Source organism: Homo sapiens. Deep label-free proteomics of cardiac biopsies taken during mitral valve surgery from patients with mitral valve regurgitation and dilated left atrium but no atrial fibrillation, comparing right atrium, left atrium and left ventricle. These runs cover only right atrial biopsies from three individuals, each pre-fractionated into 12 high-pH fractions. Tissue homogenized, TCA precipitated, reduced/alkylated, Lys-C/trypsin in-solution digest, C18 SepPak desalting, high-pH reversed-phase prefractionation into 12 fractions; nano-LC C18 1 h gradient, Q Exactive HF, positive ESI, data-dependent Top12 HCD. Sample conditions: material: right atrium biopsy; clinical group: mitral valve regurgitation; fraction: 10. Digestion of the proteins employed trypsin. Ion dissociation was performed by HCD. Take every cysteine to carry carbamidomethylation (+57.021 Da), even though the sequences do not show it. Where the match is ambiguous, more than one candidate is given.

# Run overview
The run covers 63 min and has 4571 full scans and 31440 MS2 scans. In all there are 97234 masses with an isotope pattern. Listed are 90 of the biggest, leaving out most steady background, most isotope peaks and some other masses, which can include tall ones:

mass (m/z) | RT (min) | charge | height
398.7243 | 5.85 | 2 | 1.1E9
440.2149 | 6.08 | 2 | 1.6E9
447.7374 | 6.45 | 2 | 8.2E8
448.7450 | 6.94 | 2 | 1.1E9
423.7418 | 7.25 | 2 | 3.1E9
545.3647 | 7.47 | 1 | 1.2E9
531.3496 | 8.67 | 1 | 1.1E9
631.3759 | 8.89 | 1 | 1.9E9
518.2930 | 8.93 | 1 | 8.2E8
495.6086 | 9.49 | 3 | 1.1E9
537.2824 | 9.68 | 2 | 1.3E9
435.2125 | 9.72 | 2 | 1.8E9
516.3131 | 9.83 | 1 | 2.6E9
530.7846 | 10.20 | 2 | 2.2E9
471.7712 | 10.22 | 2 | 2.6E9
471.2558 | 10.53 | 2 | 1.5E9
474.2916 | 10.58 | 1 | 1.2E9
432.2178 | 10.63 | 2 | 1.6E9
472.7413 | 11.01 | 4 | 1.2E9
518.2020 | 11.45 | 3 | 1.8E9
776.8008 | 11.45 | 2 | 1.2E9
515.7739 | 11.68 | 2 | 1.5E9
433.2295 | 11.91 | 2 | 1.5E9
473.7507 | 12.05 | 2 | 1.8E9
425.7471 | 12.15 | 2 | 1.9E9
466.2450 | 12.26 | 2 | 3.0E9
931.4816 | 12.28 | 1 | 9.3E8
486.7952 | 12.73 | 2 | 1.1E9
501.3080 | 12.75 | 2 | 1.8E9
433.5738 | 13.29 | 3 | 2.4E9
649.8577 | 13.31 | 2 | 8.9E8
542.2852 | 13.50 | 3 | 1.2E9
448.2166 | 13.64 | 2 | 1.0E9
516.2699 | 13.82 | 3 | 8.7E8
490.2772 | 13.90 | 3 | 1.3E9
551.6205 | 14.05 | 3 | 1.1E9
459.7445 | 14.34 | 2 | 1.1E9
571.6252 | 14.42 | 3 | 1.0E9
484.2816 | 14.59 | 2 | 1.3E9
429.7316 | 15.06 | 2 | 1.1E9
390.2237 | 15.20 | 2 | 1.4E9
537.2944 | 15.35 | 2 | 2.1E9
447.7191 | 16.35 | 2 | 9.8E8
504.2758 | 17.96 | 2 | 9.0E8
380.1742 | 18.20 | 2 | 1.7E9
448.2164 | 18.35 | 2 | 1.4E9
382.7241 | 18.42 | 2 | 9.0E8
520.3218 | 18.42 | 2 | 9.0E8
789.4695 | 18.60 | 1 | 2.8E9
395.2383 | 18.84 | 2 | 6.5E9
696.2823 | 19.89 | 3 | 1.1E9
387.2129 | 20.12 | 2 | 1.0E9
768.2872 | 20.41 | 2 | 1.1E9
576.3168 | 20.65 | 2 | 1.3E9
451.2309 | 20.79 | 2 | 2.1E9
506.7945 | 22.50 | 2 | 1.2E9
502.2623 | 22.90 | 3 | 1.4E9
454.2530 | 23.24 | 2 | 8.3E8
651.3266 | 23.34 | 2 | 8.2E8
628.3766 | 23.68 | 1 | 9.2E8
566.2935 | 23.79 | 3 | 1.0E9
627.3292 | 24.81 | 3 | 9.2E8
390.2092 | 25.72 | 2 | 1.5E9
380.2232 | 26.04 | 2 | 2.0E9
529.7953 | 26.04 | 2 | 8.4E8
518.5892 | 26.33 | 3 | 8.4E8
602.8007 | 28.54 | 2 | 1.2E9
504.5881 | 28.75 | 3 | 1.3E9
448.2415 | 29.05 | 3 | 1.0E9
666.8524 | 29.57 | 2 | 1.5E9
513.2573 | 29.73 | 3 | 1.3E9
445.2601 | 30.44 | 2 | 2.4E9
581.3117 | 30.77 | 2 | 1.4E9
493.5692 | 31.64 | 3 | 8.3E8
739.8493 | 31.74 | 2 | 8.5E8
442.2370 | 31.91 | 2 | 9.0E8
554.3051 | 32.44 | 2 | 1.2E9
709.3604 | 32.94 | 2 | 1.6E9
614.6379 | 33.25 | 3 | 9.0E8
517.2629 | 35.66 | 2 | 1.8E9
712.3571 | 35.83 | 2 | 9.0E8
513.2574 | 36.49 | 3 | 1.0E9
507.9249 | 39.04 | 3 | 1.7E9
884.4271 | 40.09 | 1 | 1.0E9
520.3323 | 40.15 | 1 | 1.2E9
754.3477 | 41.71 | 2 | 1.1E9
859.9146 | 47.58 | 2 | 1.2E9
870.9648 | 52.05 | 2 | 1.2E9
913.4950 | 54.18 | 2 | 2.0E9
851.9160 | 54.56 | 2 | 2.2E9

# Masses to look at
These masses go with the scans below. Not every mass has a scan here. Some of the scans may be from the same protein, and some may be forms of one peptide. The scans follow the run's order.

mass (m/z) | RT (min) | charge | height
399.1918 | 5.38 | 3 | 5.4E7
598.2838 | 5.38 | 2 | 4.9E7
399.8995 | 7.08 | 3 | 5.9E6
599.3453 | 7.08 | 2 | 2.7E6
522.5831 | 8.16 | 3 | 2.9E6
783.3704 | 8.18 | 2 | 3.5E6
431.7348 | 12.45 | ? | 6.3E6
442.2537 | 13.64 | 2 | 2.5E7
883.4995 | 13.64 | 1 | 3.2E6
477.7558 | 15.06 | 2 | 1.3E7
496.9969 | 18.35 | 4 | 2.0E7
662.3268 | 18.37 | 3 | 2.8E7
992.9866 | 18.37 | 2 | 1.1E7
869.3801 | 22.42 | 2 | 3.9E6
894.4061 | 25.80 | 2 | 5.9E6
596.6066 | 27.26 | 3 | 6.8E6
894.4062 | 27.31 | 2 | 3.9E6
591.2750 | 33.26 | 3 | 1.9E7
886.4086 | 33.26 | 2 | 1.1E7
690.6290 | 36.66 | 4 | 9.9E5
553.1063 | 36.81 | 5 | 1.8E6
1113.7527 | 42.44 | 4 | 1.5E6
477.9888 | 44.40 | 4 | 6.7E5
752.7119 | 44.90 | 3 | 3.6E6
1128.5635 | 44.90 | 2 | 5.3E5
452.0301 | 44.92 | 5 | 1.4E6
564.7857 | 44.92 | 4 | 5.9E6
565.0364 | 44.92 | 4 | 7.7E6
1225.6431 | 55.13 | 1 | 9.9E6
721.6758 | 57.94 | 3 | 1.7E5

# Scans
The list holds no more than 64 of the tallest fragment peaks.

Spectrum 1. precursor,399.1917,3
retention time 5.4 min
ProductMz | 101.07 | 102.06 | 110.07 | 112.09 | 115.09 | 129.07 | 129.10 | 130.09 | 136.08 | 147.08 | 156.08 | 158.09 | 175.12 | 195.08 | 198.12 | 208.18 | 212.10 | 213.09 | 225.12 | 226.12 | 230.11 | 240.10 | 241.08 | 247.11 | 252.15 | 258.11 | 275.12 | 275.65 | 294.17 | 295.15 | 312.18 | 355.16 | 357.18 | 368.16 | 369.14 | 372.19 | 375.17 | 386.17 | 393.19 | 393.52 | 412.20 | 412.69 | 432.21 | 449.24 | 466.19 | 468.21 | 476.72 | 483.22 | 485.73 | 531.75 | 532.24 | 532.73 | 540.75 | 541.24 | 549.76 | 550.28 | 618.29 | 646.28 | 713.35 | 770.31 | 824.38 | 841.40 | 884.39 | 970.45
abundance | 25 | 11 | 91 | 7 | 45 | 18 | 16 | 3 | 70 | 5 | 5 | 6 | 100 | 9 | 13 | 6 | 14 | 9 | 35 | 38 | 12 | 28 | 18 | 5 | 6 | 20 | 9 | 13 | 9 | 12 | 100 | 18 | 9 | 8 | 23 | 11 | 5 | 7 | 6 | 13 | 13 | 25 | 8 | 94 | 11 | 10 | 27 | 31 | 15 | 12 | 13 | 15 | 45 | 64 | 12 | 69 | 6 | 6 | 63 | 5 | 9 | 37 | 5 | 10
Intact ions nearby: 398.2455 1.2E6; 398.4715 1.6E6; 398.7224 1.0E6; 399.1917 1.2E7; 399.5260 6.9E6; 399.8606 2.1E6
Interpretation: PQEQYTHHR
P(correct): 99%
Other possibilities: none close
From: Delta-sarcoglycan (SGCD, Q92629)
Labelled peaks: 101.07 = Imm-Q, 102.06 = Imm-E, 110.07 = Imm-H, 112.09 = Imm-R-17, 136.08 = Imm-Y, 158.09 = y(1)-17, 175.12 = y(1), 198.12 = a(2), 225.12 = y(3)^2, 226.12 = b(2), 230.11 = int(QE-28), 240.10 = int(QE-18), 258.11 = int(QE), 275.12 = int(HH), 275.65 = y(4)^2, 294.17 = y(2)-18, 295.15 = y(2)-17, 312.18 = y(2), 355.16 = b(3), 357.18 = y(5)^2, 368.16 = int(QEQ-18), 386.17 = int(QEQ), 393.19 = p-18^3, 393.52 = p-17^3, 412.20 = y(6)-18^2, 412.69 = y(6)-17^2, 432.21 = y(3)-17, 449.24 = y(3), 466.19 = b(4)-17, 476.72 = y(7)-18^2, 483.22 = b(4), 485.73 = y(7)^2, 540.75 = y(8)-18^2, 541.24 = y(8)-17^2, 549.76 = y(8)^2, 550.28 = y(4), 618.29 = a(5), 646.28 = b(5), 713.35 = y(5), 824.38 = y(6)-17, 841.40 = y(6), 884.39 = b(7), 970.45 = y(7)

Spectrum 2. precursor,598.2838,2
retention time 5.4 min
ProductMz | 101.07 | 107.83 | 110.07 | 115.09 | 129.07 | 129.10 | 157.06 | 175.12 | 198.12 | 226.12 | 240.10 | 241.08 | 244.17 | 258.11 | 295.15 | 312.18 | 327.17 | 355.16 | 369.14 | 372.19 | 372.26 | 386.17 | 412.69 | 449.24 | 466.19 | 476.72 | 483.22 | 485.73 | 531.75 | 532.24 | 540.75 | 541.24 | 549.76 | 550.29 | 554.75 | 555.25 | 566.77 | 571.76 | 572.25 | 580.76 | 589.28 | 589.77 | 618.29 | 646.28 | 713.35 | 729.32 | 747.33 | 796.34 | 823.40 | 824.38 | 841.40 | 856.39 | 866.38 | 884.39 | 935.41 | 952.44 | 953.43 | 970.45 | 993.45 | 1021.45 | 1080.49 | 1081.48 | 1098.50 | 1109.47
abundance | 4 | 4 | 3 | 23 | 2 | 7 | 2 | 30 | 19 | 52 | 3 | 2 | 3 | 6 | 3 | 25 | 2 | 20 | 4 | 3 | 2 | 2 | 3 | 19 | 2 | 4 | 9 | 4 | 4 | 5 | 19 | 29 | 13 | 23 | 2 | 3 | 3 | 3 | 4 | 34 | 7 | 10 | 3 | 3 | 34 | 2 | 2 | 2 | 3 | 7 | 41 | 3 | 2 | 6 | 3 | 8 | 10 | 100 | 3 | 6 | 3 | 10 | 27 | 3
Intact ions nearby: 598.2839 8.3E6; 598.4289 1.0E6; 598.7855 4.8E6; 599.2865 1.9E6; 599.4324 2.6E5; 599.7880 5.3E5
Same neutral mass as scan 1, in a different charge state and at about the same time. The peaks in common include that scan's y(2), y(3), y(4), y(5), y(6), y(7), y(7)^2 and y(8)^2.
Interpretation: PQEQYTHHR
P(correct): 99%
Other possibilities: none close
From: Delta-sarcoglycan (SGCD, Q92629)
Labelled peaks: 101.07 = Imm-Q, 110.07 = Imm-H, 175.12 = y(1), 198.12 = a(2), 226.12 = b(2), 240.10 = int(QE-18), 258.11 = int(QE), 295.15 = y(2)-17, 312.18 = y(2), 327.17 = a(3), 355.16 = b(3), 386.17 = int(QEQ), 412.69 = y(6)-17^2, 449.24 = y(3), 466.19 = b(4)-17, 476.72 = y(7)-18^2, 483.22 = b(4), 485.73 = y(7)^2, 540.75 = y(8)-18^2, 541.24 = y(8)-17^2, 549.76 = y(8)^2, 550.29 = y(4), 589.28 = p-18^2, 589.77 = p-17^2, 618.29 = a(5), 646.28 = b(5), 713.35 = y(5), 729.32 = b(6)-18, 747.33 = b(6), 823.40 = y(6)-18, 824.38 = y(6)-17, 841.40 = y(6), 856.39 = a(7), 866.38 = b(7)-18, 884.39 = b(7), 952.44 = y(7)-18, 953.43 = y(7)-17, 970.45 = y(7), 993.45 = a(8), 1021.45 = b(8), 1080.49 = y(8)-18, 1081.48 = y(8)-17, 1098.50 = y(8)

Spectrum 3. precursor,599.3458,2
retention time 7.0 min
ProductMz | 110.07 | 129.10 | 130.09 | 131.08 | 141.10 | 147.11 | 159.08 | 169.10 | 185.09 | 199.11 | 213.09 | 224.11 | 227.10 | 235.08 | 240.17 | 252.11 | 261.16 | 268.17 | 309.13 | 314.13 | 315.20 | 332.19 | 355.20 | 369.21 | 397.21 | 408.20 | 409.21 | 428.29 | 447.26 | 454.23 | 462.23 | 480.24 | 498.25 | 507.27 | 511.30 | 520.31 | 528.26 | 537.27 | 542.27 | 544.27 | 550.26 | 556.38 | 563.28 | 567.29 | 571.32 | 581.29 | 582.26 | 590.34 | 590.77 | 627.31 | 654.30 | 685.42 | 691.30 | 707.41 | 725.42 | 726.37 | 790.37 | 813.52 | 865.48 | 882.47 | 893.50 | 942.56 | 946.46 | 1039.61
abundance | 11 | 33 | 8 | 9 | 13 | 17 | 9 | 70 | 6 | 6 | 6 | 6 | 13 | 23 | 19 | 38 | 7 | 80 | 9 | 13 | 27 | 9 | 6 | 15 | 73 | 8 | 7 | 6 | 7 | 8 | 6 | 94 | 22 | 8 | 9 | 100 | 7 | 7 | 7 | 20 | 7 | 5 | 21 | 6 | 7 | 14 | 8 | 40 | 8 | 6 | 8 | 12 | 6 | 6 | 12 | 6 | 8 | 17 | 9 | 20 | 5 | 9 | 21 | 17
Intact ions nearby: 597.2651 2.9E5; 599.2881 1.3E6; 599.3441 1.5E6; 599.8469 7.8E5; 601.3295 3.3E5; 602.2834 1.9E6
Interpretation: GTPEKEKLPAK
P(correct): 99%
Other possibilities: none close
From: Isoform 10 of Sorbin and SH3 domain-containing protein 2 (SORBS2, O94875-10) (or a close relative)
Labelled peaks: 129.10 = y(1)-18, 130.09 = y(1)-17, 131.08 = a(2), 147.11 = y(1), 159.08 = b(2), 315.20 = y(3), 355.20 = int(PEK), 428.29 = y(4), 511.30 = y(9)-18^2, 520.31 = y(9)^2, 556.38 = y(5), 590.34 = p-18^2, 685.42 = y(6), 725.42 = int(PEKEKL), 813.52 = y(7), 865.48 = b(8)-18, 942.56 = y(8), 1039.61 = y(9)
Looks chimeric with: NHGVVM(ox)PDANK (2+), giving 252.11 = b(2), 261.16 = y(2), 309.13 = b(3), 332.19 = y(3), 408.20 = b(4), 507.27 = b(5), 544.27 = y(5), 654.30 = b(6), 691.30 = y(6), 790.37 = y(7), 946.46 = y(9)

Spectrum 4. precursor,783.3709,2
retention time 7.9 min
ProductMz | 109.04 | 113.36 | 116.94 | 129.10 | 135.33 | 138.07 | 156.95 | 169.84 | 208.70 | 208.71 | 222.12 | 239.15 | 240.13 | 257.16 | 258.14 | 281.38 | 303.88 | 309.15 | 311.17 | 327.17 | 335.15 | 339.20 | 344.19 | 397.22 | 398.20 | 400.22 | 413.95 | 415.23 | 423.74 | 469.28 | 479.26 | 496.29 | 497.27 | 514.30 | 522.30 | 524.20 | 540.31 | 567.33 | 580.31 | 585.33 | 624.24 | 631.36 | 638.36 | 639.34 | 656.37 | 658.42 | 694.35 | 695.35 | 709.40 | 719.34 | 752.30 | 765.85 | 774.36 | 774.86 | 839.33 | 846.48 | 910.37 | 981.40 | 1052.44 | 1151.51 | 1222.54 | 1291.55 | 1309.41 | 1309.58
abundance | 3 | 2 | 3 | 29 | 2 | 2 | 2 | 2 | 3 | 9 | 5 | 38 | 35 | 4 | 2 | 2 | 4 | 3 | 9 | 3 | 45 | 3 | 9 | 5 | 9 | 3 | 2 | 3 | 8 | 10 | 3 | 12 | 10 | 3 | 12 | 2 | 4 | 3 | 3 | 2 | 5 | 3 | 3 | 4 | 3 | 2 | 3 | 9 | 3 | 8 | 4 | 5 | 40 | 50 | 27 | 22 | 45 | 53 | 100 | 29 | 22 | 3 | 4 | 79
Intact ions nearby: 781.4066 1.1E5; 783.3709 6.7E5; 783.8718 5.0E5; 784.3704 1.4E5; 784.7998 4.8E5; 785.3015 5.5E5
Interpretation: QKSAVAAASQSSDCR
P(correct): 99%
Other possibilities: none close
From: Isoform 10 of Sorbin and SH3 domain-containing protein 2 (SORBS2, O94875-10)
Labelled peaks: 239.15 = b(2)-18, 240.13 = b(2)-17, 257.16 = b(2), 258.14 = int(SAV), 327.17 = b(3)-17, 335.15 = y(2), 344.19 = b(3), 397.22 = b(4)-18, 398.20 = b(4)-17, 415.23 = b(4), 496.29 = b(5)-18, 497.27 = b(5)-17, 514.30 = b(5), 567.33 = b(6)-18, 585.33 = b(6), 624.24 = y(5), 638.36 = b(7)-18, 639.34 = b(7)-17, 656.37 = b(7), 709.40 = b(8)-18, 719.34 = y(14)^2, 752.30 = y(6), 774.36 = p-18^2, 774.86 = p-17^2, 839.33 = y(7), 910.37 = y(8), 981.40 = y(9), 1052.44 = y(10), 1151.51 = y(11), 1222.54 = y(12), 1309.58 = y(13)

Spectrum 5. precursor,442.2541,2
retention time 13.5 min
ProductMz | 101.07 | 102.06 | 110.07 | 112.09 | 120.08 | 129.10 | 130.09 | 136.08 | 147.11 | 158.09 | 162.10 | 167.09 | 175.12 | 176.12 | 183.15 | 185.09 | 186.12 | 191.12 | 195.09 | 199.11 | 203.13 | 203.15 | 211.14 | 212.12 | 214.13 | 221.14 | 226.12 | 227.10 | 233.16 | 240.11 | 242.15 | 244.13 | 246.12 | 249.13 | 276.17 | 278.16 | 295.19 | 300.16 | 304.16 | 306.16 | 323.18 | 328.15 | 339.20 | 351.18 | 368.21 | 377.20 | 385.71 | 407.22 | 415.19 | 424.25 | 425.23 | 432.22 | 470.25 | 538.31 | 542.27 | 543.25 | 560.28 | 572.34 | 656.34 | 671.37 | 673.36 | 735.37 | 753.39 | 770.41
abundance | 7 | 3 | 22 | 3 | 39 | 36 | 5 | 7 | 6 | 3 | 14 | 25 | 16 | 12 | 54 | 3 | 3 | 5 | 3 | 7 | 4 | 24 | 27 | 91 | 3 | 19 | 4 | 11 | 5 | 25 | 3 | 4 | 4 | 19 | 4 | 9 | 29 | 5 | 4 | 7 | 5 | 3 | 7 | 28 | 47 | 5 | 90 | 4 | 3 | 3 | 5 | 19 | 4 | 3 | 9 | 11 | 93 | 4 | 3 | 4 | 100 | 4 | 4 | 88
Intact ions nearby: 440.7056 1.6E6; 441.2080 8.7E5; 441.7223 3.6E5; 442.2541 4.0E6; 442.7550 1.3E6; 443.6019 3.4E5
Interpretation: IPLQQER
P(correct): 98%
Other possibilities: none close
From: Isoform 10 of Sorbin and SH3 domain-containing protein 2 (SORBS2, O94875-10)
Labelled peaks: 101.07 = Imm-Q, 102.06 = Imm-E, 112.09 = Imm-R-17, 158.09 = y(1)-17, 175.12 = y(1), 183.15 = a(2), 211.14 = b(2), 242.15 = int(LQ), 304.16 = y(2), 339.20 = int(PLQ), 377.20 = y(6)-17^2, 385.71 = y(6)^2, 415.19 = y(3)-17, 432.22 = y(3), 542.27 = y(4)-18, 543.25 = y(4)-17, 560.28 = y(4), 656.34 = y(5)-17, 673.36 = y(5), 753.39 = y(6)-17, 770.41 = y(6)

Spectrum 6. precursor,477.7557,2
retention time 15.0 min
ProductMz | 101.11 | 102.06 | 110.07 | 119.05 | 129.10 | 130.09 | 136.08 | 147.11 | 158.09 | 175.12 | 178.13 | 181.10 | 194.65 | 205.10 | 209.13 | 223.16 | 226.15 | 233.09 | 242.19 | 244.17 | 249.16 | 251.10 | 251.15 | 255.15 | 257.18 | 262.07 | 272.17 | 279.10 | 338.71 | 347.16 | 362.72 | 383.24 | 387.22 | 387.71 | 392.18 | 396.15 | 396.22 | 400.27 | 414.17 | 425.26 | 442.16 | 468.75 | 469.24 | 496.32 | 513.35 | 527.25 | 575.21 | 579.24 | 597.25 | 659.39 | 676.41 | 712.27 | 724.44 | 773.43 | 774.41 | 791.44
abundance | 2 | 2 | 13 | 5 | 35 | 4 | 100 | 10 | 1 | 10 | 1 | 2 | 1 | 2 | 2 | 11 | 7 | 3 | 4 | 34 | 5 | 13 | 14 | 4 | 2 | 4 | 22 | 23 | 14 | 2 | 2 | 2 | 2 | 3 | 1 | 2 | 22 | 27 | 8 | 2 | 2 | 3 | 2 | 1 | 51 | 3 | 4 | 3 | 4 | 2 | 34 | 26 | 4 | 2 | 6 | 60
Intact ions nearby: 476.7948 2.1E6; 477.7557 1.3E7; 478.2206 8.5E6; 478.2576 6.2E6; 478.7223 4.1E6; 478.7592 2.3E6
Interpretation: YN(deam)YLKPR
P(correct): 99%
Other possibilities: none close
From: ATP synthase F(0) complex subunit e, mitochondrial (ATP5ME, P56385)
Labelled peaks: 101.11 = Imm-K, 136.08 = Imm-Y, 158.09 = y(1)-17, 175.12 = y(1), 226.15 = int(KP), 242.19 = int(LK), 251.10 = a(2), 255.15 = y(2)-17, 257.18 = y(4)^2, 262.07 = b(2)-17, 272.17 = y(2), 279.10 = b(2), 338.71 = y(5)^2, 383.24 = y(3)-17, 387.71 = y(6)-17^2, 392.18 = int(N(deam)YL), 396.22 = y(6)^2, 400.27 = y(3), 414.17 = a(3), 442.16 = b(3), 468.75 = p-18^2, 469.24 = p-17^2, 496.32 = y(4)-17, 513.35 = y(4), 659.39 = y(5)-17, 676.41 = y(5), 774.41 = y(6)-17, 791.44 = y(6)

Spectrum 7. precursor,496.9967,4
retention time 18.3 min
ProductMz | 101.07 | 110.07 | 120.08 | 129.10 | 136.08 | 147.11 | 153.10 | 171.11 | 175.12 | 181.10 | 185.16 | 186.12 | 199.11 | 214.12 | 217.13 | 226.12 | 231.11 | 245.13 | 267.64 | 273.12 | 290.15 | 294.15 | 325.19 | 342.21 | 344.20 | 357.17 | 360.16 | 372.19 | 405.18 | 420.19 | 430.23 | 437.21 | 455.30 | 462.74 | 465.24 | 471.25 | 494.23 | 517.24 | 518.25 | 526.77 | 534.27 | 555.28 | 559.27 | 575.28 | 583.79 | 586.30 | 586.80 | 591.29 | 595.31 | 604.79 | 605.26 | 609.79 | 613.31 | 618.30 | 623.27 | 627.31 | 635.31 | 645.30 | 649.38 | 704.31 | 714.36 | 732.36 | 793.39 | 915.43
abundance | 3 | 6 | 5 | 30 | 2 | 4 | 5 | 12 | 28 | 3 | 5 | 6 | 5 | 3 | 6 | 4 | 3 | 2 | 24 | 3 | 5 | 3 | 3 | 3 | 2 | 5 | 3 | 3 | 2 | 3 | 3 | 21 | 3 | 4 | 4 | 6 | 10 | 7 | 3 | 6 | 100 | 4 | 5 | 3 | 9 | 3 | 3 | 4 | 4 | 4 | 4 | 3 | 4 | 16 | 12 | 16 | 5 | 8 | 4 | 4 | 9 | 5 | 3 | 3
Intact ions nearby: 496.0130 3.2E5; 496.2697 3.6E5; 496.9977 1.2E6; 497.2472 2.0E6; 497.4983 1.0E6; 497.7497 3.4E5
Interpretation: KNVLGHM(ox)QQGGSPTPFDR
P(correct): 99%
Other possibilities: none close
From: ATP-dependent 6-phosphofructokinase, muscle type (PFKM, P08237)
Labelled peaks: 101.07 = Imm-Q, 110.07 = Imm-H, 120.08 = Imm-F, 171.11 = int(LG), 175.12 = y(1), 181.10 = int(PT-18), 186.12 = int(NV-28), 199.11 = int(PT), 214.12 = int(NV), 217.13 = b(6)^3, 226.12 = b(2)-17, 245.13 = int(PF), 267.64 = y(4)^2, 273.12 = y(2)-17, 290.15 = y(2), 325.19 = b(6)^2, 342.21 = b(3), 360.16 = int(PFD), 420.19 = y(3)-17, 437.21 = y(3), 455.30 = b(4), 462.74 = b(8)^2, 517.24 = y(4)-17, 518.25 = b(9)-17^2, 526.77 = b(9)^2, 534.27 = y(4), 555.28 = b(10)^2, 575.28 = b(11)-17^2, 583.79 = b(11)^2, 627.31 = b(12)^2, 635.31 = y(5), 649.38 = b(6), 714.36 = y(6)-18, 732.36 = y(6), 915.43 = y(9)-18

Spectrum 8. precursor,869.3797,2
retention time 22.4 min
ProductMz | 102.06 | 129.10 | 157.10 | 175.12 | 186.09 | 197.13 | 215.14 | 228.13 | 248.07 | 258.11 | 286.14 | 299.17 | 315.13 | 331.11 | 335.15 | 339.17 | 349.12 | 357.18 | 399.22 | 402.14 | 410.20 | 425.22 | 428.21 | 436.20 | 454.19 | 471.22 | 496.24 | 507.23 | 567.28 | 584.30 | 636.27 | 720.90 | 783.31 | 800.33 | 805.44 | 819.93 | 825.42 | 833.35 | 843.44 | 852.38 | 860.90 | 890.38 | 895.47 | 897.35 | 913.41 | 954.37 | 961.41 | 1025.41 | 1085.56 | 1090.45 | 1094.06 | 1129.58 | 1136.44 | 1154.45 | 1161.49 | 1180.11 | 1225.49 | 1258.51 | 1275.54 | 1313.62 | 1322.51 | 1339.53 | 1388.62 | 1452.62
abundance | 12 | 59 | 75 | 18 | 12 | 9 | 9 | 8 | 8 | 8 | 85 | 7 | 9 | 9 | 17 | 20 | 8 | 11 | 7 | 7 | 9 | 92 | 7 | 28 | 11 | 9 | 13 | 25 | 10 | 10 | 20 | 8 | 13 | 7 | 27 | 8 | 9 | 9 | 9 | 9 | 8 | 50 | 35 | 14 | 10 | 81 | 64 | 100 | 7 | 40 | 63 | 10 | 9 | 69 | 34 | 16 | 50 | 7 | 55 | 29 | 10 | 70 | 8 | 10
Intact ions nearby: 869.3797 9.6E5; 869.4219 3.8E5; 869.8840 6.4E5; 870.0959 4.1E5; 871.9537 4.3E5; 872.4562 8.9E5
Interpretation: GVEINAEAGNM(ox)EATCR
P(correct): 99%
Other possibilities: none close
From: Delta-sarcoglycan (SGCD, Q92629)
Labelled peaks: 102.06 = Imm-E, 129.10 = a(2), 157.10 = b(2), 175.12 = y(1), 186.09 = int(NA), 228.13 = int(IN), 258.11 = int(EAG), 286.14 = b(3), 299.17 = int(INA), 315.13 = int(NAE), 335.15 = y(2), 339.17 = int(EIN-18), 357.18 = int(EIN), 399.22 = b(4), 428.21 = int(EINA), 436.20 = y(3), 496.24 = b(5)-17, 507.23 = y(4), 567.28 = b(6)-17, 584.30 = b(6), 636.27 = y(5), 783.31 = y(6), 833.35 = y(7)-64, 890.38 = y(8)-64, 897.35 = y(7), 954.37 = y(8), 961.41 = y(9)-64, 1025.41 = y(9), 1090.45 = y(10)-64, 1136.44 = y(10)-18, 1154.45 = y(10), 1161.49 = y(11)-64, 1225.49 = y(11), 1275.54 = y(12)-64, 1322.51 = y(12)-17, 1339.53 = y(12), 1388.62 = y(13)-64, 1452.62 = y(13)

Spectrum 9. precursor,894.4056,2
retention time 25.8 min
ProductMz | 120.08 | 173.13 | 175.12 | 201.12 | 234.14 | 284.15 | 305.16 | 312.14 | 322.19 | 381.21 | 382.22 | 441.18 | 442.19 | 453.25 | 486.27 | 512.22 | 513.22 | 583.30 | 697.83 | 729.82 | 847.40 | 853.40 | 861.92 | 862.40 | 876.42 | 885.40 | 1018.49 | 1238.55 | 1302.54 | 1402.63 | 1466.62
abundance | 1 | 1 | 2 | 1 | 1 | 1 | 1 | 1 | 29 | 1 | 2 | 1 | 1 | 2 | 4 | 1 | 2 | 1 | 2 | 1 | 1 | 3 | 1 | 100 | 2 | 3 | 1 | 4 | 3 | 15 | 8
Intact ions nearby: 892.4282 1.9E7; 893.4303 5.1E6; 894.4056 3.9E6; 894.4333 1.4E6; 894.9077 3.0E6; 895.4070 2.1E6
Interpretation: SLERPMSSASM(ox)ASDFR
P(correct): 50%
Other possibilities: SLERPM(ox)SSASMASDFR, probability 40%
From: Isoform 10 of Sorbin and SH3 domain-containing protein 2 (SORBS2, O94875-10) (or a close relative)
Labelled peaks (top candidate): 120.08 = Imm-F, 173.13 = a(2), 175.12 = y(1), 201.12 = b(2), 305.16 = y(2)-17, 322.19 = y(2), 442.19 = y(8)-17^2, 486.27 = b(4), 697.83 = y(13)-64^2, 729.82 = y(13)^2, 862.40 = p-64^2, 885.40 = p-18^2, 1238.55 = y(12)-64, 1302.54 = y(12), 1402.63 = b(14)-64, 1466.62 = b(14)

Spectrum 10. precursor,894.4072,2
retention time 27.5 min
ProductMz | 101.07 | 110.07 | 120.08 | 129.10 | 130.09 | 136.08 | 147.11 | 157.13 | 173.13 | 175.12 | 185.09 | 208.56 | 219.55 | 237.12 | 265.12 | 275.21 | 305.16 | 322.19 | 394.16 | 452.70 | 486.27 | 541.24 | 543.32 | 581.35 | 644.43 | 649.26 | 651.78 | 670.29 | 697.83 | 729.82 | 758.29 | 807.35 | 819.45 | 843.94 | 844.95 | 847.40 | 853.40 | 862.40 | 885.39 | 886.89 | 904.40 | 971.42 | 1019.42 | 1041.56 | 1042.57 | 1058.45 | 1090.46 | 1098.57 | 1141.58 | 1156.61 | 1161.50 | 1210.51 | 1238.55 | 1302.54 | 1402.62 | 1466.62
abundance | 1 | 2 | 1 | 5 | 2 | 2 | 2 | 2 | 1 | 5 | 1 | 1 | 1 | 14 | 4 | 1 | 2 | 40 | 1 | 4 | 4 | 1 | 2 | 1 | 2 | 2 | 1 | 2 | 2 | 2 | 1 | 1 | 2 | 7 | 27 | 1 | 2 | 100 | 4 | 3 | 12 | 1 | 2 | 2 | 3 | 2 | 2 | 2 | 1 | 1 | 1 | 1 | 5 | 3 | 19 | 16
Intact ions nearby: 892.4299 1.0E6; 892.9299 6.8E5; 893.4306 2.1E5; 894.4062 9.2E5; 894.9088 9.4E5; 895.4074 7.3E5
Interpretation: SLERPM(ox)SSASMASDFR
P(correct): 90%
Other possibilities: none close
From: Isoform 10 of Sorbin and SH3 domain-containing protein 2 (SORBS2, O94875-10) (or a close relative)
Labelled peaks: 120.08 = Imm-F, 173.13 = a(2), 175.12 = y(1), 305.16 = y(2)-17, 322.19 = y(2), 486.27 = b(4), 651.78 = y(12)^2, 697.83 = y(13)-64^2, 729.82 = y(13)^2, 807.35 = b(15)^2, 862.40 = p-64^2, 885.39 = p-18^2, 971.42 = y(9), 1058.45 = y(10), 1238.55 = y(12)-64, 1302.54 = y(12), 1402.62 = b(14)-64, 1466.62 = b(14)

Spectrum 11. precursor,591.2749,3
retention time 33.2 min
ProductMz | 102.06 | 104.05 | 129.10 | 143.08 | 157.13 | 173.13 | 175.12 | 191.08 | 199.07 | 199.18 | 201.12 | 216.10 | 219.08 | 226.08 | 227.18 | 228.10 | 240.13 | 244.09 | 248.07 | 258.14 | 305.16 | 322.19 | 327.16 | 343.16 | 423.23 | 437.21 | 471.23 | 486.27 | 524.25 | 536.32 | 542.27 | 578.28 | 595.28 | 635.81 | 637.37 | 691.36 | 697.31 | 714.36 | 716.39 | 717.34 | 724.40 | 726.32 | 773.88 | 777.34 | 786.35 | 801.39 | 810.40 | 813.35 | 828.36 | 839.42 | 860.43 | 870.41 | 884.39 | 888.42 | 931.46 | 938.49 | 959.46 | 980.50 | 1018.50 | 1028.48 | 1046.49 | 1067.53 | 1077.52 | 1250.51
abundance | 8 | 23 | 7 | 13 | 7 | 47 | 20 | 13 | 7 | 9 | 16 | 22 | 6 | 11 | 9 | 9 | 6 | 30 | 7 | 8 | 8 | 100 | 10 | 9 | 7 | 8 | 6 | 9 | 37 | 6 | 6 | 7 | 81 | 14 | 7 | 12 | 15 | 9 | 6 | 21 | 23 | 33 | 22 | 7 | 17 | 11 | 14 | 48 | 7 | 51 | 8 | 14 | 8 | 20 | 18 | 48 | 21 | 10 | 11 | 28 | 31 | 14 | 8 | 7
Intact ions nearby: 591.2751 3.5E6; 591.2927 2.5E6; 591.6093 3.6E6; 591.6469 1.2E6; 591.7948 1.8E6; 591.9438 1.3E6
Against scan 10, this peptide measures about 16.00 Da lighter. Shared peaks include that scan's b(4), y(1) and y(2).
Interpretation: SLERPMSSASMASDFR
P(correct): 99%
Other possibilities: none close
From: Isoform 10 of Sorbin and SH3 domain-containing protein 2 (SORBS2, O94875-10) (or a close relative)
Labelled peaks: 102.06 = Imm-E, 104.05 = Imm-M, 173.13 = a(2), 175.12 = y(1), 191.08 = int(MS-28), 201.12 = b(2), 219.08 = int(MS), 305.16 = y(2)-17, 322.19 = y(2), 437.21 = y(3), 471.23 = b(9)-18^2, 486.27 = b(4), 524.25 = y(4), 595.28 = y(5), 714.36 = b(6), 726.32 = y(6), 777.34 = y(14)-18^2, 786.35 = y(14)^2, 801.39 = b(7), 813.35 = y(7), 860.43 = a(8), 870.41 = b(8)-18, 884.39 = y(8), 888.42 = b(8), 931.46 = a(9), 959.46 = b(9), 1018.50 = a(10), 1028.48 = b(10)-18, 1046.49 = b(10)
Looks chimeric with: NEVDSTLTFR (2+), giving 244.09 = b(2), 343.16 = b(3), 423.23 = y(3), 536.32 = y(4), 637.37 = y(5), 724.40 = y(6), 839.42 = y(7), 938.49 = y(8), 1067.53 = y(9)

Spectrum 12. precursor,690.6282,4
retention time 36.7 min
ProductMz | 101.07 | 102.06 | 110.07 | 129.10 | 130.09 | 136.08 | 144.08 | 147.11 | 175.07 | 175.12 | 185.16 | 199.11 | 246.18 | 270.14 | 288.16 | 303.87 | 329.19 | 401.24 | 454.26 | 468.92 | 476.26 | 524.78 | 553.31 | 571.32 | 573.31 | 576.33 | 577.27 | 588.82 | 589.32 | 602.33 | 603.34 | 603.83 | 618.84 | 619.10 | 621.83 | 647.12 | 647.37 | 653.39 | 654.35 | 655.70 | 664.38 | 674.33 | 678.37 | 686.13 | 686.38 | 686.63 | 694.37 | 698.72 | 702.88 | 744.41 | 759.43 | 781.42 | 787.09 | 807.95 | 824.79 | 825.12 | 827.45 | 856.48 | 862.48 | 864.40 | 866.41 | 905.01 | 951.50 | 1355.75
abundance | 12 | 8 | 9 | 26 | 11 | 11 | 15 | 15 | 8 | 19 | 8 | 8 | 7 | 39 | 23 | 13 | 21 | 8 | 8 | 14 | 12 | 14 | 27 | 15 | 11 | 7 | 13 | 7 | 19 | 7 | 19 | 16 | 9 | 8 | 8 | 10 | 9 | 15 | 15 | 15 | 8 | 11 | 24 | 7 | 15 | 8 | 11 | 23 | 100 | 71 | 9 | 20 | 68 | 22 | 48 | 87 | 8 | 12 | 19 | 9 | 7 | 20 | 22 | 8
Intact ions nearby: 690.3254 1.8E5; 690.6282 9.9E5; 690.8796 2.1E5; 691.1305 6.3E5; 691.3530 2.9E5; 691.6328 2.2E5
Interpretation: SSILQHERPPPLPTTPTPVPREPGR
P(correct): 99%
Other possibilities: none close
From: Isoform 10 of Sorbin and SH3 domain-containing protein 2 (SORBS2, O94875-10) (or a close relative)
Labelled peaks: 101.07 = Imm-Q, 102.06 = Imm-E, 110.07 = Imm-H, 175.07 = b(2), 175.12 = y(1), 199.11 = int(PT), 270.14 = b(3)-18, 288.16 = b(3), 329.19 = y(3), 401.24 = b(4), 454.26 = y(8)^2, 468.92 = y(13)^3, 476.26 = b(8)^2, 524.78 = b(9)^2, 553.31 = y(10)^2, 571.32 = y(16)^3, 573.31 = b(10)^2, 603.83 = y(11)^2, 618.84 = y(22)^4, 619.10 = y(22)^4+i, 621.83 = b(11)^2, 647.12 = y(23)^4, 647.37 = y(23)^4+i, 654.35 = y(12)^2, 655.70 = y(18)^3, 678.37 = b(12)^2, 686.13 = p-18^4, 686.38 = p-17^4, 686.63 = p-17^4+i, 694.37 = y(6)-17, 698.72 = y(19)^3, 702.88 = y(13)^2, 744.41 = y(20)^3, 759.43 = y(14)^2, 787.09 = y(21)^3, 807.95 = y(15)^2, 824.79 = y(22)^3, 825.12 = y(22)^3+i, 856.48 = y(16)^2, 905.01 = y(17)^2, 951.50 = b(8), 1355.75 = b(12)

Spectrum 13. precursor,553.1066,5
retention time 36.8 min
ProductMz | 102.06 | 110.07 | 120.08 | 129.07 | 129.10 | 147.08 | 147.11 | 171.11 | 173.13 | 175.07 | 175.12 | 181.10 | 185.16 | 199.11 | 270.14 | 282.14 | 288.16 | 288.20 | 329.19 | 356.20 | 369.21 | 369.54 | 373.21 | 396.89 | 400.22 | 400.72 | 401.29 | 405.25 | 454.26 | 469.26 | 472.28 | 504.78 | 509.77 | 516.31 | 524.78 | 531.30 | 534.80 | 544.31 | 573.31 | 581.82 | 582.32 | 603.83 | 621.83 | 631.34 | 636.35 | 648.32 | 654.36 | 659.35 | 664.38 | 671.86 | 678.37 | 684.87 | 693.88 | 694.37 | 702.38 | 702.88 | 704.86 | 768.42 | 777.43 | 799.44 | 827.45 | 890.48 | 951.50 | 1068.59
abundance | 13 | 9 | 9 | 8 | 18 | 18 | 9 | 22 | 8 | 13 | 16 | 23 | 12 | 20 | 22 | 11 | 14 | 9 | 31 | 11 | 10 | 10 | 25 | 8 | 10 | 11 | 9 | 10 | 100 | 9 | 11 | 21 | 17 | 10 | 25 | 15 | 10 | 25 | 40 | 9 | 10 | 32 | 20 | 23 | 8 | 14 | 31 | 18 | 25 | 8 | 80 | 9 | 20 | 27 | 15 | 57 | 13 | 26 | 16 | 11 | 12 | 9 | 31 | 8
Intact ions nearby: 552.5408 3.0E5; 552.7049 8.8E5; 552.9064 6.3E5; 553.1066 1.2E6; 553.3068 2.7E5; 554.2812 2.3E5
Interpretation: SSILQHERPPPLPTTPTPVPREPGR with an M+2 precursor
P(correct): 99%
Other possibilities: none close
From: Isoform 10 of Sorbin and SH3 domain-containing protein 2 (SORBS2, O94875-10) (or a close relative)
Labelled peaks: 102.06 = Imm-E, 110.07 = Imm-H, 147.08 = a(2), 171.11 = int(PT-28), 175.07 = b(2), 175.12 = y(1), 181.10 = int(PT-18), 199.11 = int(PT), 270.14 = b(3)-18, 288.16 = b(3), 329.19 = y(3), 356.20 = y(6)^2, 369.21 = y(10)^3, 369.54 = y(10)^3+i, 405.25 = int(PPPL), 454.26 = y(8)^2, 504.78 = y(9)^2, 524.78 = b(9)^2, 544.31 = y(10)-18^2, 573.31 = b(10)^2, 603.83 = y(11)^2, 621.83 = b(11)^2, 654.36 = y(12)^2, 678.37 = b(12)^2, 693.88 = y(13)-18^2, 702.88 = y(13)^2, 768.42 = b(14)-18^2, 777.43 = b(14)^2, 799.44 = y(15)-17^2, 890.48 = y(8)-17, 951.50 = b(8)

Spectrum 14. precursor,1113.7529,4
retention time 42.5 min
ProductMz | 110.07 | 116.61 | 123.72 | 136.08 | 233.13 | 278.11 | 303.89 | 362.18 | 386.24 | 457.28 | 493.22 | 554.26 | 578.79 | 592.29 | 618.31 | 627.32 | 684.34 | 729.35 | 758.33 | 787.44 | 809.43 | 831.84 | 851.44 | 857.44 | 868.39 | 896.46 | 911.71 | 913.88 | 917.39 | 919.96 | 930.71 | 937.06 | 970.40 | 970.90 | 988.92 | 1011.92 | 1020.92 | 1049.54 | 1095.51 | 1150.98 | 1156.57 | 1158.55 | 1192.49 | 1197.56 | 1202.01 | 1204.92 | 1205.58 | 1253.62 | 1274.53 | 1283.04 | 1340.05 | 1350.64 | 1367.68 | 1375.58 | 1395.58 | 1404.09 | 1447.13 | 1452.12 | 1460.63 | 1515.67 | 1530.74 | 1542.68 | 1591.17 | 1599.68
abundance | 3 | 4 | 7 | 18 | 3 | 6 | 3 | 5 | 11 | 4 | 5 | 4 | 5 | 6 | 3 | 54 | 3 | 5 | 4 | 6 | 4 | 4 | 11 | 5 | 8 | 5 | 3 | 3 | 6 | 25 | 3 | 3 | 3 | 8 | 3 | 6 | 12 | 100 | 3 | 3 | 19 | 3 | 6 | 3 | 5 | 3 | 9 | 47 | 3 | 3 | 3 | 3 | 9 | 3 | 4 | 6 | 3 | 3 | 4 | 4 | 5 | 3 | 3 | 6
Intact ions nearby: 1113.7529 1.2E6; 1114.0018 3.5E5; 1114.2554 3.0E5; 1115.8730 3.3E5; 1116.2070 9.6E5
Interpretation: QIHMVHKPDDDTDMYNTPYTYNAGLYNPPYSAQSHPAAK with an M+1 precursor
P(correct): 25%
Other possibilities: Q(deam)IHMVHKPDDDTDMYNTPYTYNAGLYNPPYSAQSHPAAK, probability 25%; QIHMVHKPDDDTDMYN(deam)TPYTYNAGLYNPPYSAQSHPAAK, probability 20%; QIHMVHKPDDDTDMYNTPYTYN(deam)AGLYNPPYSAQSHPAAK, probability 10%; something unlisted, probability 20%
From: Isoform 10 of Sorbin and SH3 domain-containing protein 2 (SORBS2, O94875-10) (or a close relative)
Labelled peaks (top candidate): 110.07 = Imm-H, 136.08 = Imm-Y, 278.11 = int(YN), 362.18 = b(3)-17, 386.24 = y(4), 493.22 = b(4)-17, 578.79 = y(11)^2, 592.29 = b(5)-17, 618.31 = y(12)-18^2, 627.32 = y(12)^2, 684.34 = y(13)^2, 729.35 = b(6)-17, 758.33 = b(13)-17^2, 809.43 = y(8), 857.44 = b(7)-17, 896.46 = y(9), 913.88 = b(15)^2, 970.90 = b(16)^2, 1156.57 = y(11), 1202.01 = b(20)^2, 1205.58 = y(22)^2, 1253.62 = y(12), 1274.53 = b(21)-18^2, 1350.64 = y(13)-17, 1367.68 = y(13), 1395.58 = b(24)-18^2, 1452.12 = b(25)-18^2, 1515.67 = b(13)-17, 1530.74 = y(14), 1542.68 = b(26)^2, 1591.17 = b(27)-17^2, 1599.68 = b(27)^2

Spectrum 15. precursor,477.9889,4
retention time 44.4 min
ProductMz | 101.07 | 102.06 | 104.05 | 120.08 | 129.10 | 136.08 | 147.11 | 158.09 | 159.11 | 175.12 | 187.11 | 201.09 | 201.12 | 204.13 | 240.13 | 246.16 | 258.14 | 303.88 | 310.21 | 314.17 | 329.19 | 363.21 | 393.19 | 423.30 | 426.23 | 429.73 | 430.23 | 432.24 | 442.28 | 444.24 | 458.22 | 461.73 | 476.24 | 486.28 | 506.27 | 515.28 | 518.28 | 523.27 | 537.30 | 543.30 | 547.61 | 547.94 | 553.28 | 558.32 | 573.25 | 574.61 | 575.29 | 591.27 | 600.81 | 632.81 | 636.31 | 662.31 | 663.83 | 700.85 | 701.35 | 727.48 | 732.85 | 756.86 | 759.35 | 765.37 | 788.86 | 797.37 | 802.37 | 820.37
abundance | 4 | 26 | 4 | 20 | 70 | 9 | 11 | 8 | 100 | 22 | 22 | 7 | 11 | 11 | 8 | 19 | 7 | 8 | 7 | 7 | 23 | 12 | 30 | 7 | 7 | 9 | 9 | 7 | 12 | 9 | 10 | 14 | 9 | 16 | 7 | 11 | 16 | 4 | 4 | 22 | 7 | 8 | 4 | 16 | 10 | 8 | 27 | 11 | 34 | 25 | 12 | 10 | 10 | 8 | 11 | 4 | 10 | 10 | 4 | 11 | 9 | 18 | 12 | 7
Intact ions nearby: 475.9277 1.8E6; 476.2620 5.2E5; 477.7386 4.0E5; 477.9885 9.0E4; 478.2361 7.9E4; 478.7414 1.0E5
Interpretation: SVKEAEDNIREMLM(ox)AR with an M+1 precursor
P(correct): 98%
Other possibilities: none close
From: Prefoldin subunit 1 (PFDN1, O60925)
Labelled peaks: 102.06 = Imm-E, 104.05 = Imm-M, 158.09 = y(1)-17, 159.11 = a(2), 175.12 = y(1), 187.11 = b(2), 201.09 = int(EA), 246.16 = y(2), 258.14 = b(5)^2, 329.19 = y(3)-64, 393.19 = y(3), 426.23 = b(4)-18, 429.73 = y(7)-64^2, 442.28 = y(4)-64, 444.24 = b(4), 458.22 = int(KEAE), 461.73 = y(7)^2, 486.28 = y(8)-64^2, 506.27 = y(4), 515.28 = b(5), 518.28 = y(8)^2, 543.30 = y(9)-64^2, 574.61 = y(14)^3, 575.29 = y(9)^2, 600.81 = y(10)-64^2, 632.81 = y(10)^2, 636.31 = b(11)^2, 700.85 = y(12)-64^2, 701.35 = y(12)-64^2+i, 732.85 = y(12)^2, 759.35 = b(7), 765.37 = y(13)-64^2, 788.86 = y(13)-17^2, 797.37 = y(13)^2

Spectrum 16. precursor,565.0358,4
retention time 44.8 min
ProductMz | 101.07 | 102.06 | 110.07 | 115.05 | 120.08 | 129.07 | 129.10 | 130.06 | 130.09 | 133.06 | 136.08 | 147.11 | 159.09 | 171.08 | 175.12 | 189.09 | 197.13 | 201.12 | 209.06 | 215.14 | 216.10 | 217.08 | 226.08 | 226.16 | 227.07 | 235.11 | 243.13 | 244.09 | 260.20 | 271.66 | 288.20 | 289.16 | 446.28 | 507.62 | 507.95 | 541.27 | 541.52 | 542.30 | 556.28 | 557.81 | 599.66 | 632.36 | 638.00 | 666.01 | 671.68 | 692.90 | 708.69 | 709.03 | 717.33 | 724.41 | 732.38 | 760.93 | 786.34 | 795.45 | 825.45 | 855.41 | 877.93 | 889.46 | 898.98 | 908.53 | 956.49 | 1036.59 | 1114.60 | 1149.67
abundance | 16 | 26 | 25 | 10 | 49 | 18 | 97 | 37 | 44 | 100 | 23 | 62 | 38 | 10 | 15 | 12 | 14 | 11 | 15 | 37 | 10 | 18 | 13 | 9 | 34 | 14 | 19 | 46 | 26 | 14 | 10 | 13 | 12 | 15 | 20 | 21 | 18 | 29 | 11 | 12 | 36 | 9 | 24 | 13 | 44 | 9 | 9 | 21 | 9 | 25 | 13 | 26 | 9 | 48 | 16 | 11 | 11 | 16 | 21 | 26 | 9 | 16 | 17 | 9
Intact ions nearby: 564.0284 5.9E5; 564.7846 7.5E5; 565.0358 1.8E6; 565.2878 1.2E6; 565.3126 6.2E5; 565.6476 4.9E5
Interpretation: DQTDFEHRIPKEQWWLK with an M+1 precursor
P(correct): 99%
Other possibilities: none close
From: ATP-dependent 6-phosphofructokinase, muscle type (PFKM, P08237)
Labelled peaks: 101.07 = Imm-Q, 102.06 = Imm-E, 110.07 = Imm-H, 120.08 = Imm-F, 129.10 = y(1)-18, 130.09 = y(1)-17, 147.11 = y(1), 159.09 = Imm-W, 189.09 = int(TD-28), 216.10 = a(2), 217.08 = int(TD), 226.08 = b(2)-18, 226.16 = int(PK), 227.07 = b(2)-17, 244.09 = b(2), 260.20 = y(2), 446.28 = y(3), 507.62 = y(11)^3, 507.95 = y(11)^3+i, 557.81 = y(8)^2, 599.66 = y(13)^3, 632.36 = y(4), 638.00 = y(14)^3, 671.68 = y(15)^3, 760.93 = y(11)^2, 825.45 = y(12)^2, 855.41 = int(PKEQWW), 889.46 = y(6), 898.98 = y(13)^2, 956.49 = y(14)^2, 1114.60 = y(8)

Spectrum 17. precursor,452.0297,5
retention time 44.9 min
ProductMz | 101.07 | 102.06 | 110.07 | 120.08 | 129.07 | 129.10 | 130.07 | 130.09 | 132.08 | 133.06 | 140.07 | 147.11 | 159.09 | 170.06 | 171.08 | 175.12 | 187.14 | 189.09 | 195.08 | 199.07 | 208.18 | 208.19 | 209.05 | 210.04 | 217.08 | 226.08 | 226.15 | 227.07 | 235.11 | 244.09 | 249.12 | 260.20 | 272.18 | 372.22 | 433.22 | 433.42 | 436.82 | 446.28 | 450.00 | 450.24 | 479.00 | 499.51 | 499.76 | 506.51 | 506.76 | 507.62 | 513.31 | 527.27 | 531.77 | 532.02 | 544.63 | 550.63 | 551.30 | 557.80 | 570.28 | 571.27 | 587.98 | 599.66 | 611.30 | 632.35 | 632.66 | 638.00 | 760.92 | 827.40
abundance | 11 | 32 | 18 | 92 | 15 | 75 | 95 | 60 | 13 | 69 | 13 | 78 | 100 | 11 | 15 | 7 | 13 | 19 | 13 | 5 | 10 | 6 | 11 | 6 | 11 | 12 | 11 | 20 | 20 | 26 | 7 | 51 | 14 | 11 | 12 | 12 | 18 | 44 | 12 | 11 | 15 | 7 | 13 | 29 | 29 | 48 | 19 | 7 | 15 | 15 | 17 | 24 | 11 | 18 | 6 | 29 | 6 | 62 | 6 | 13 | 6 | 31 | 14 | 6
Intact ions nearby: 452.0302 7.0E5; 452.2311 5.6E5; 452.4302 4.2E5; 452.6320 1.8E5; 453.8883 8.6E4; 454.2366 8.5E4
Interpretation: DQTDFEHRIPKEQWWLK
P(correct): 99%
Other possibilities: none close
From: ATP-dependent 6-phosphofructokinase, muscle type (PFKM, P08237)
Labelled peaks: 101.07 = Imm-Q, 102.06 = Imm-E, 110.07 = Imm-H, 120.08 = Imm-F, 129.10 = y(1)-18, 130.09 = y(1)-17, 147.11 = y(1), 159.09 = Imm-W, 189.09 = int(TD-28), 199.07 = int(TD-18), 217.08 = int(TD), 226.08 = b(2)-18, 226.15 = int(PK), 227.07 = b(2)-17, 244.09 = b(2), 260.20 = y(2), 446.28 = y(3), 507.62 = y(11)^3, 550.63 = y(12)^3, 557.80 = y(8)^2, 570.28 = int(FEHR), 599.66 = y(13)^3, 632.35 = y(4), 638.00 = y(14)^3, 760.92 = y(11)^2

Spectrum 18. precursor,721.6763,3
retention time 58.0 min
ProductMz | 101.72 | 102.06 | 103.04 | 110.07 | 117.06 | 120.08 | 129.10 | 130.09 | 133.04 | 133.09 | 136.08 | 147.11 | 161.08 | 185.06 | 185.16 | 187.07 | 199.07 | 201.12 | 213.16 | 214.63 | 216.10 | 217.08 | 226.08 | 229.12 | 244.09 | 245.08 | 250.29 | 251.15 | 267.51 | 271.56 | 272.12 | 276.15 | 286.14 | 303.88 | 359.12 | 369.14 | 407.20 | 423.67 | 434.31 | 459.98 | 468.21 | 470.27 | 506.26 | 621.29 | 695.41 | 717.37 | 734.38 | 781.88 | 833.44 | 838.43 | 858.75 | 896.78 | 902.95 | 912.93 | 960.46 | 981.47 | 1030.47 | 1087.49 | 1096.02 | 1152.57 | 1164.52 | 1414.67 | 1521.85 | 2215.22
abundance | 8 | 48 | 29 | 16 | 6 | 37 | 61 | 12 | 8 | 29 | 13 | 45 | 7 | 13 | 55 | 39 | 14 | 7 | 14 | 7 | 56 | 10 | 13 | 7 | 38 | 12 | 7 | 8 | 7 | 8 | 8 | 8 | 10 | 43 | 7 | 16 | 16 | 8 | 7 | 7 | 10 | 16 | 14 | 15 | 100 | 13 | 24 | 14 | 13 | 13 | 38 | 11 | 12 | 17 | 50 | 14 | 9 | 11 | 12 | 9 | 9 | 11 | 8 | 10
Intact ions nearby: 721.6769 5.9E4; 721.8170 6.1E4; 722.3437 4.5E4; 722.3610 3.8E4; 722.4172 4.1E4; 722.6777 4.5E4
Interpretation: NEDELELRESDVIDVMEK
P(correct): 99%
Other possibilities: none close
From: Isoform 10 of Sorbin and SH3 domain-containing protein 2 (SORBS2, O94875-10) (or a close relative)
Labelled peaks: 102.06 = Imm-E, 129.10 = y(1)-18, 130.09 = y(1)-17, 147.11 = y(1), 216.10 = a(2), 226.08 = b(2)-18, 244.09 = b(2), 276.15 = y(2), 359.12 = b(3), 407.20 = y(3), 506.26 = y(4), 621.29 = y(5), 717.37 = y(12)^2, 734.38 = y(6), 781.88 = y(13)^2, 833.44 = y(7), 838.43 = y(14)^2, 902.95 = y(15)^2, 960.46 = y(16)^2

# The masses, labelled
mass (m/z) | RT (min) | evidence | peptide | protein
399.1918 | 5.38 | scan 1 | PQEQYTHHR | SGCD
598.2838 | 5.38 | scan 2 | PQEQYTHHR | SGCD
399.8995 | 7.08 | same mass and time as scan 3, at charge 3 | GTPEKEKLPAK | SORBS2 (or a close relative)
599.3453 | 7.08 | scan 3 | GTPEKEKLPAK | SORBS2 (or a close relative)
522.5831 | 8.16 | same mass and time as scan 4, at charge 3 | QKSAVAAASQSSDCR | SORBS2
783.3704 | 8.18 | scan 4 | QKSAVAAASQSSDCR | SORBS2
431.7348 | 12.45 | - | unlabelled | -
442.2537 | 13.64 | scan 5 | IPLQQER | SORBS2
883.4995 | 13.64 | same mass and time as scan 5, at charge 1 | IPLQQER | SORBS2
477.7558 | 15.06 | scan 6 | YN(deam)YLKPR | ATP5ME
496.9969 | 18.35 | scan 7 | KNVLGHM(ox)QQGGSPTPFDR | PFKM
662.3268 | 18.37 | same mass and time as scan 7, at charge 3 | KNVLGHM(ox)QQGGSPTPFDR | PFKM
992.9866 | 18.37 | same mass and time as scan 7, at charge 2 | KNVLGHM(ox)QQGGSPTPFDR | PFKM
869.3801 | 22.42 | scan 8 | GVEINAEAGNM(ox)EATCR | SGCD
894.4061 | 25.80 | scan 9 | SLERPMSSASM(ox)ASDFR (site uncertain) | SORBS2 (or a close relative)
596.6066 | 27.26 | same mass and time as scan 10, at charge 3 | SLERPM(ox)SSASMASDFR | SORBS2 (or a close relative)
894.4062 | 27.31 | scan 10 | SLERPM(ox)SSASMASDFR | SORBS2 (or a close relative)
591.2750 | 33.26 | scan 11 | SLERPMSSASMASDFR | SORBS2 (or a close relative)
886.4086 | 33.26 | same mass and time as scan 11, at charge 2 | SLERPMSSASMASDFR | SORBS2 (or a close relative)
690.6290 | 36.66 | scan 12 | SSILQHERPPPLPTTPTPVPREPGR | SORBS2 (or a close relative)
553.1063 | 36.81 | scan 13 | SSILQHERPPPLPTTPTPVPREPGR with an M+2 precursor | SORBS2 (or a close relative)
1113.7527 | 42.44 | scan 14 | QIHMVHKPDDDTDMYNTPYTYNAGLYNPPYSAQSHPAAK with an M+1 precursor (modification uncertain) | SORBS2 (or a close relative)
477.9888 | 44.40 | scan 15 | SVKEAEDNIREMLM(ox)AR with an M+1 precursor | PFDN1
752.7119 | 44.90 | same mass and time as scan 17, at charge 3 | DQTDFEHRIPKEQWWLK | PFKM
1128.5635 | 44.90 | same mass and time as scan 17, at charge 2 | DQTDFEHRIPKEQWWLK | PFKM
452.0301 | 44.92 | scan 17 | DQTDFEHRIPKEQWWLK | PFKM
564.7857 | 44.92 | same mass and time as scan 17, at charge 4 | DQTDFEHRIPKEQWWLK | PFKM
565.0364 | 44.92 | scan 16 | DQTDFEHRIPKEQWWLK with an M+1 precursor | PFKM
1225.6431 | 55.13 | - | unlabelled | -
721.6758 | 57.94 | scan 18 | NEDELELRESDVIDVMEK | SORBS2 (or a close relative)

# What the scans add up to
- Scans 1, 2 and 8: 2 peptides of Delta-sarcoglycan (SGCD, Q92629). These scans cover residues 2-10 and 206-221 of its 289 residues.
- Scans 3, 4, 5, 9, 10, 11, 12, 13, 14 and 18: 7 peptides of Isoform 10 of Sorbin and SH3 domain-containing protein 2 (SORBS2, O94875-10). These scans cover residues 142-163, 283-321, 399-423, 490-505, 583-593 and 780-797 of its 824 residues. 5 of the peptides could also come from a close relative.
- Scans 7, 16 and 17: 2 peptides of ATP-dependent 6-phosphofructokinase, muscle type (PFKM, P08237). These scans cover residues 656-673 and 728-744 of its 780 residues.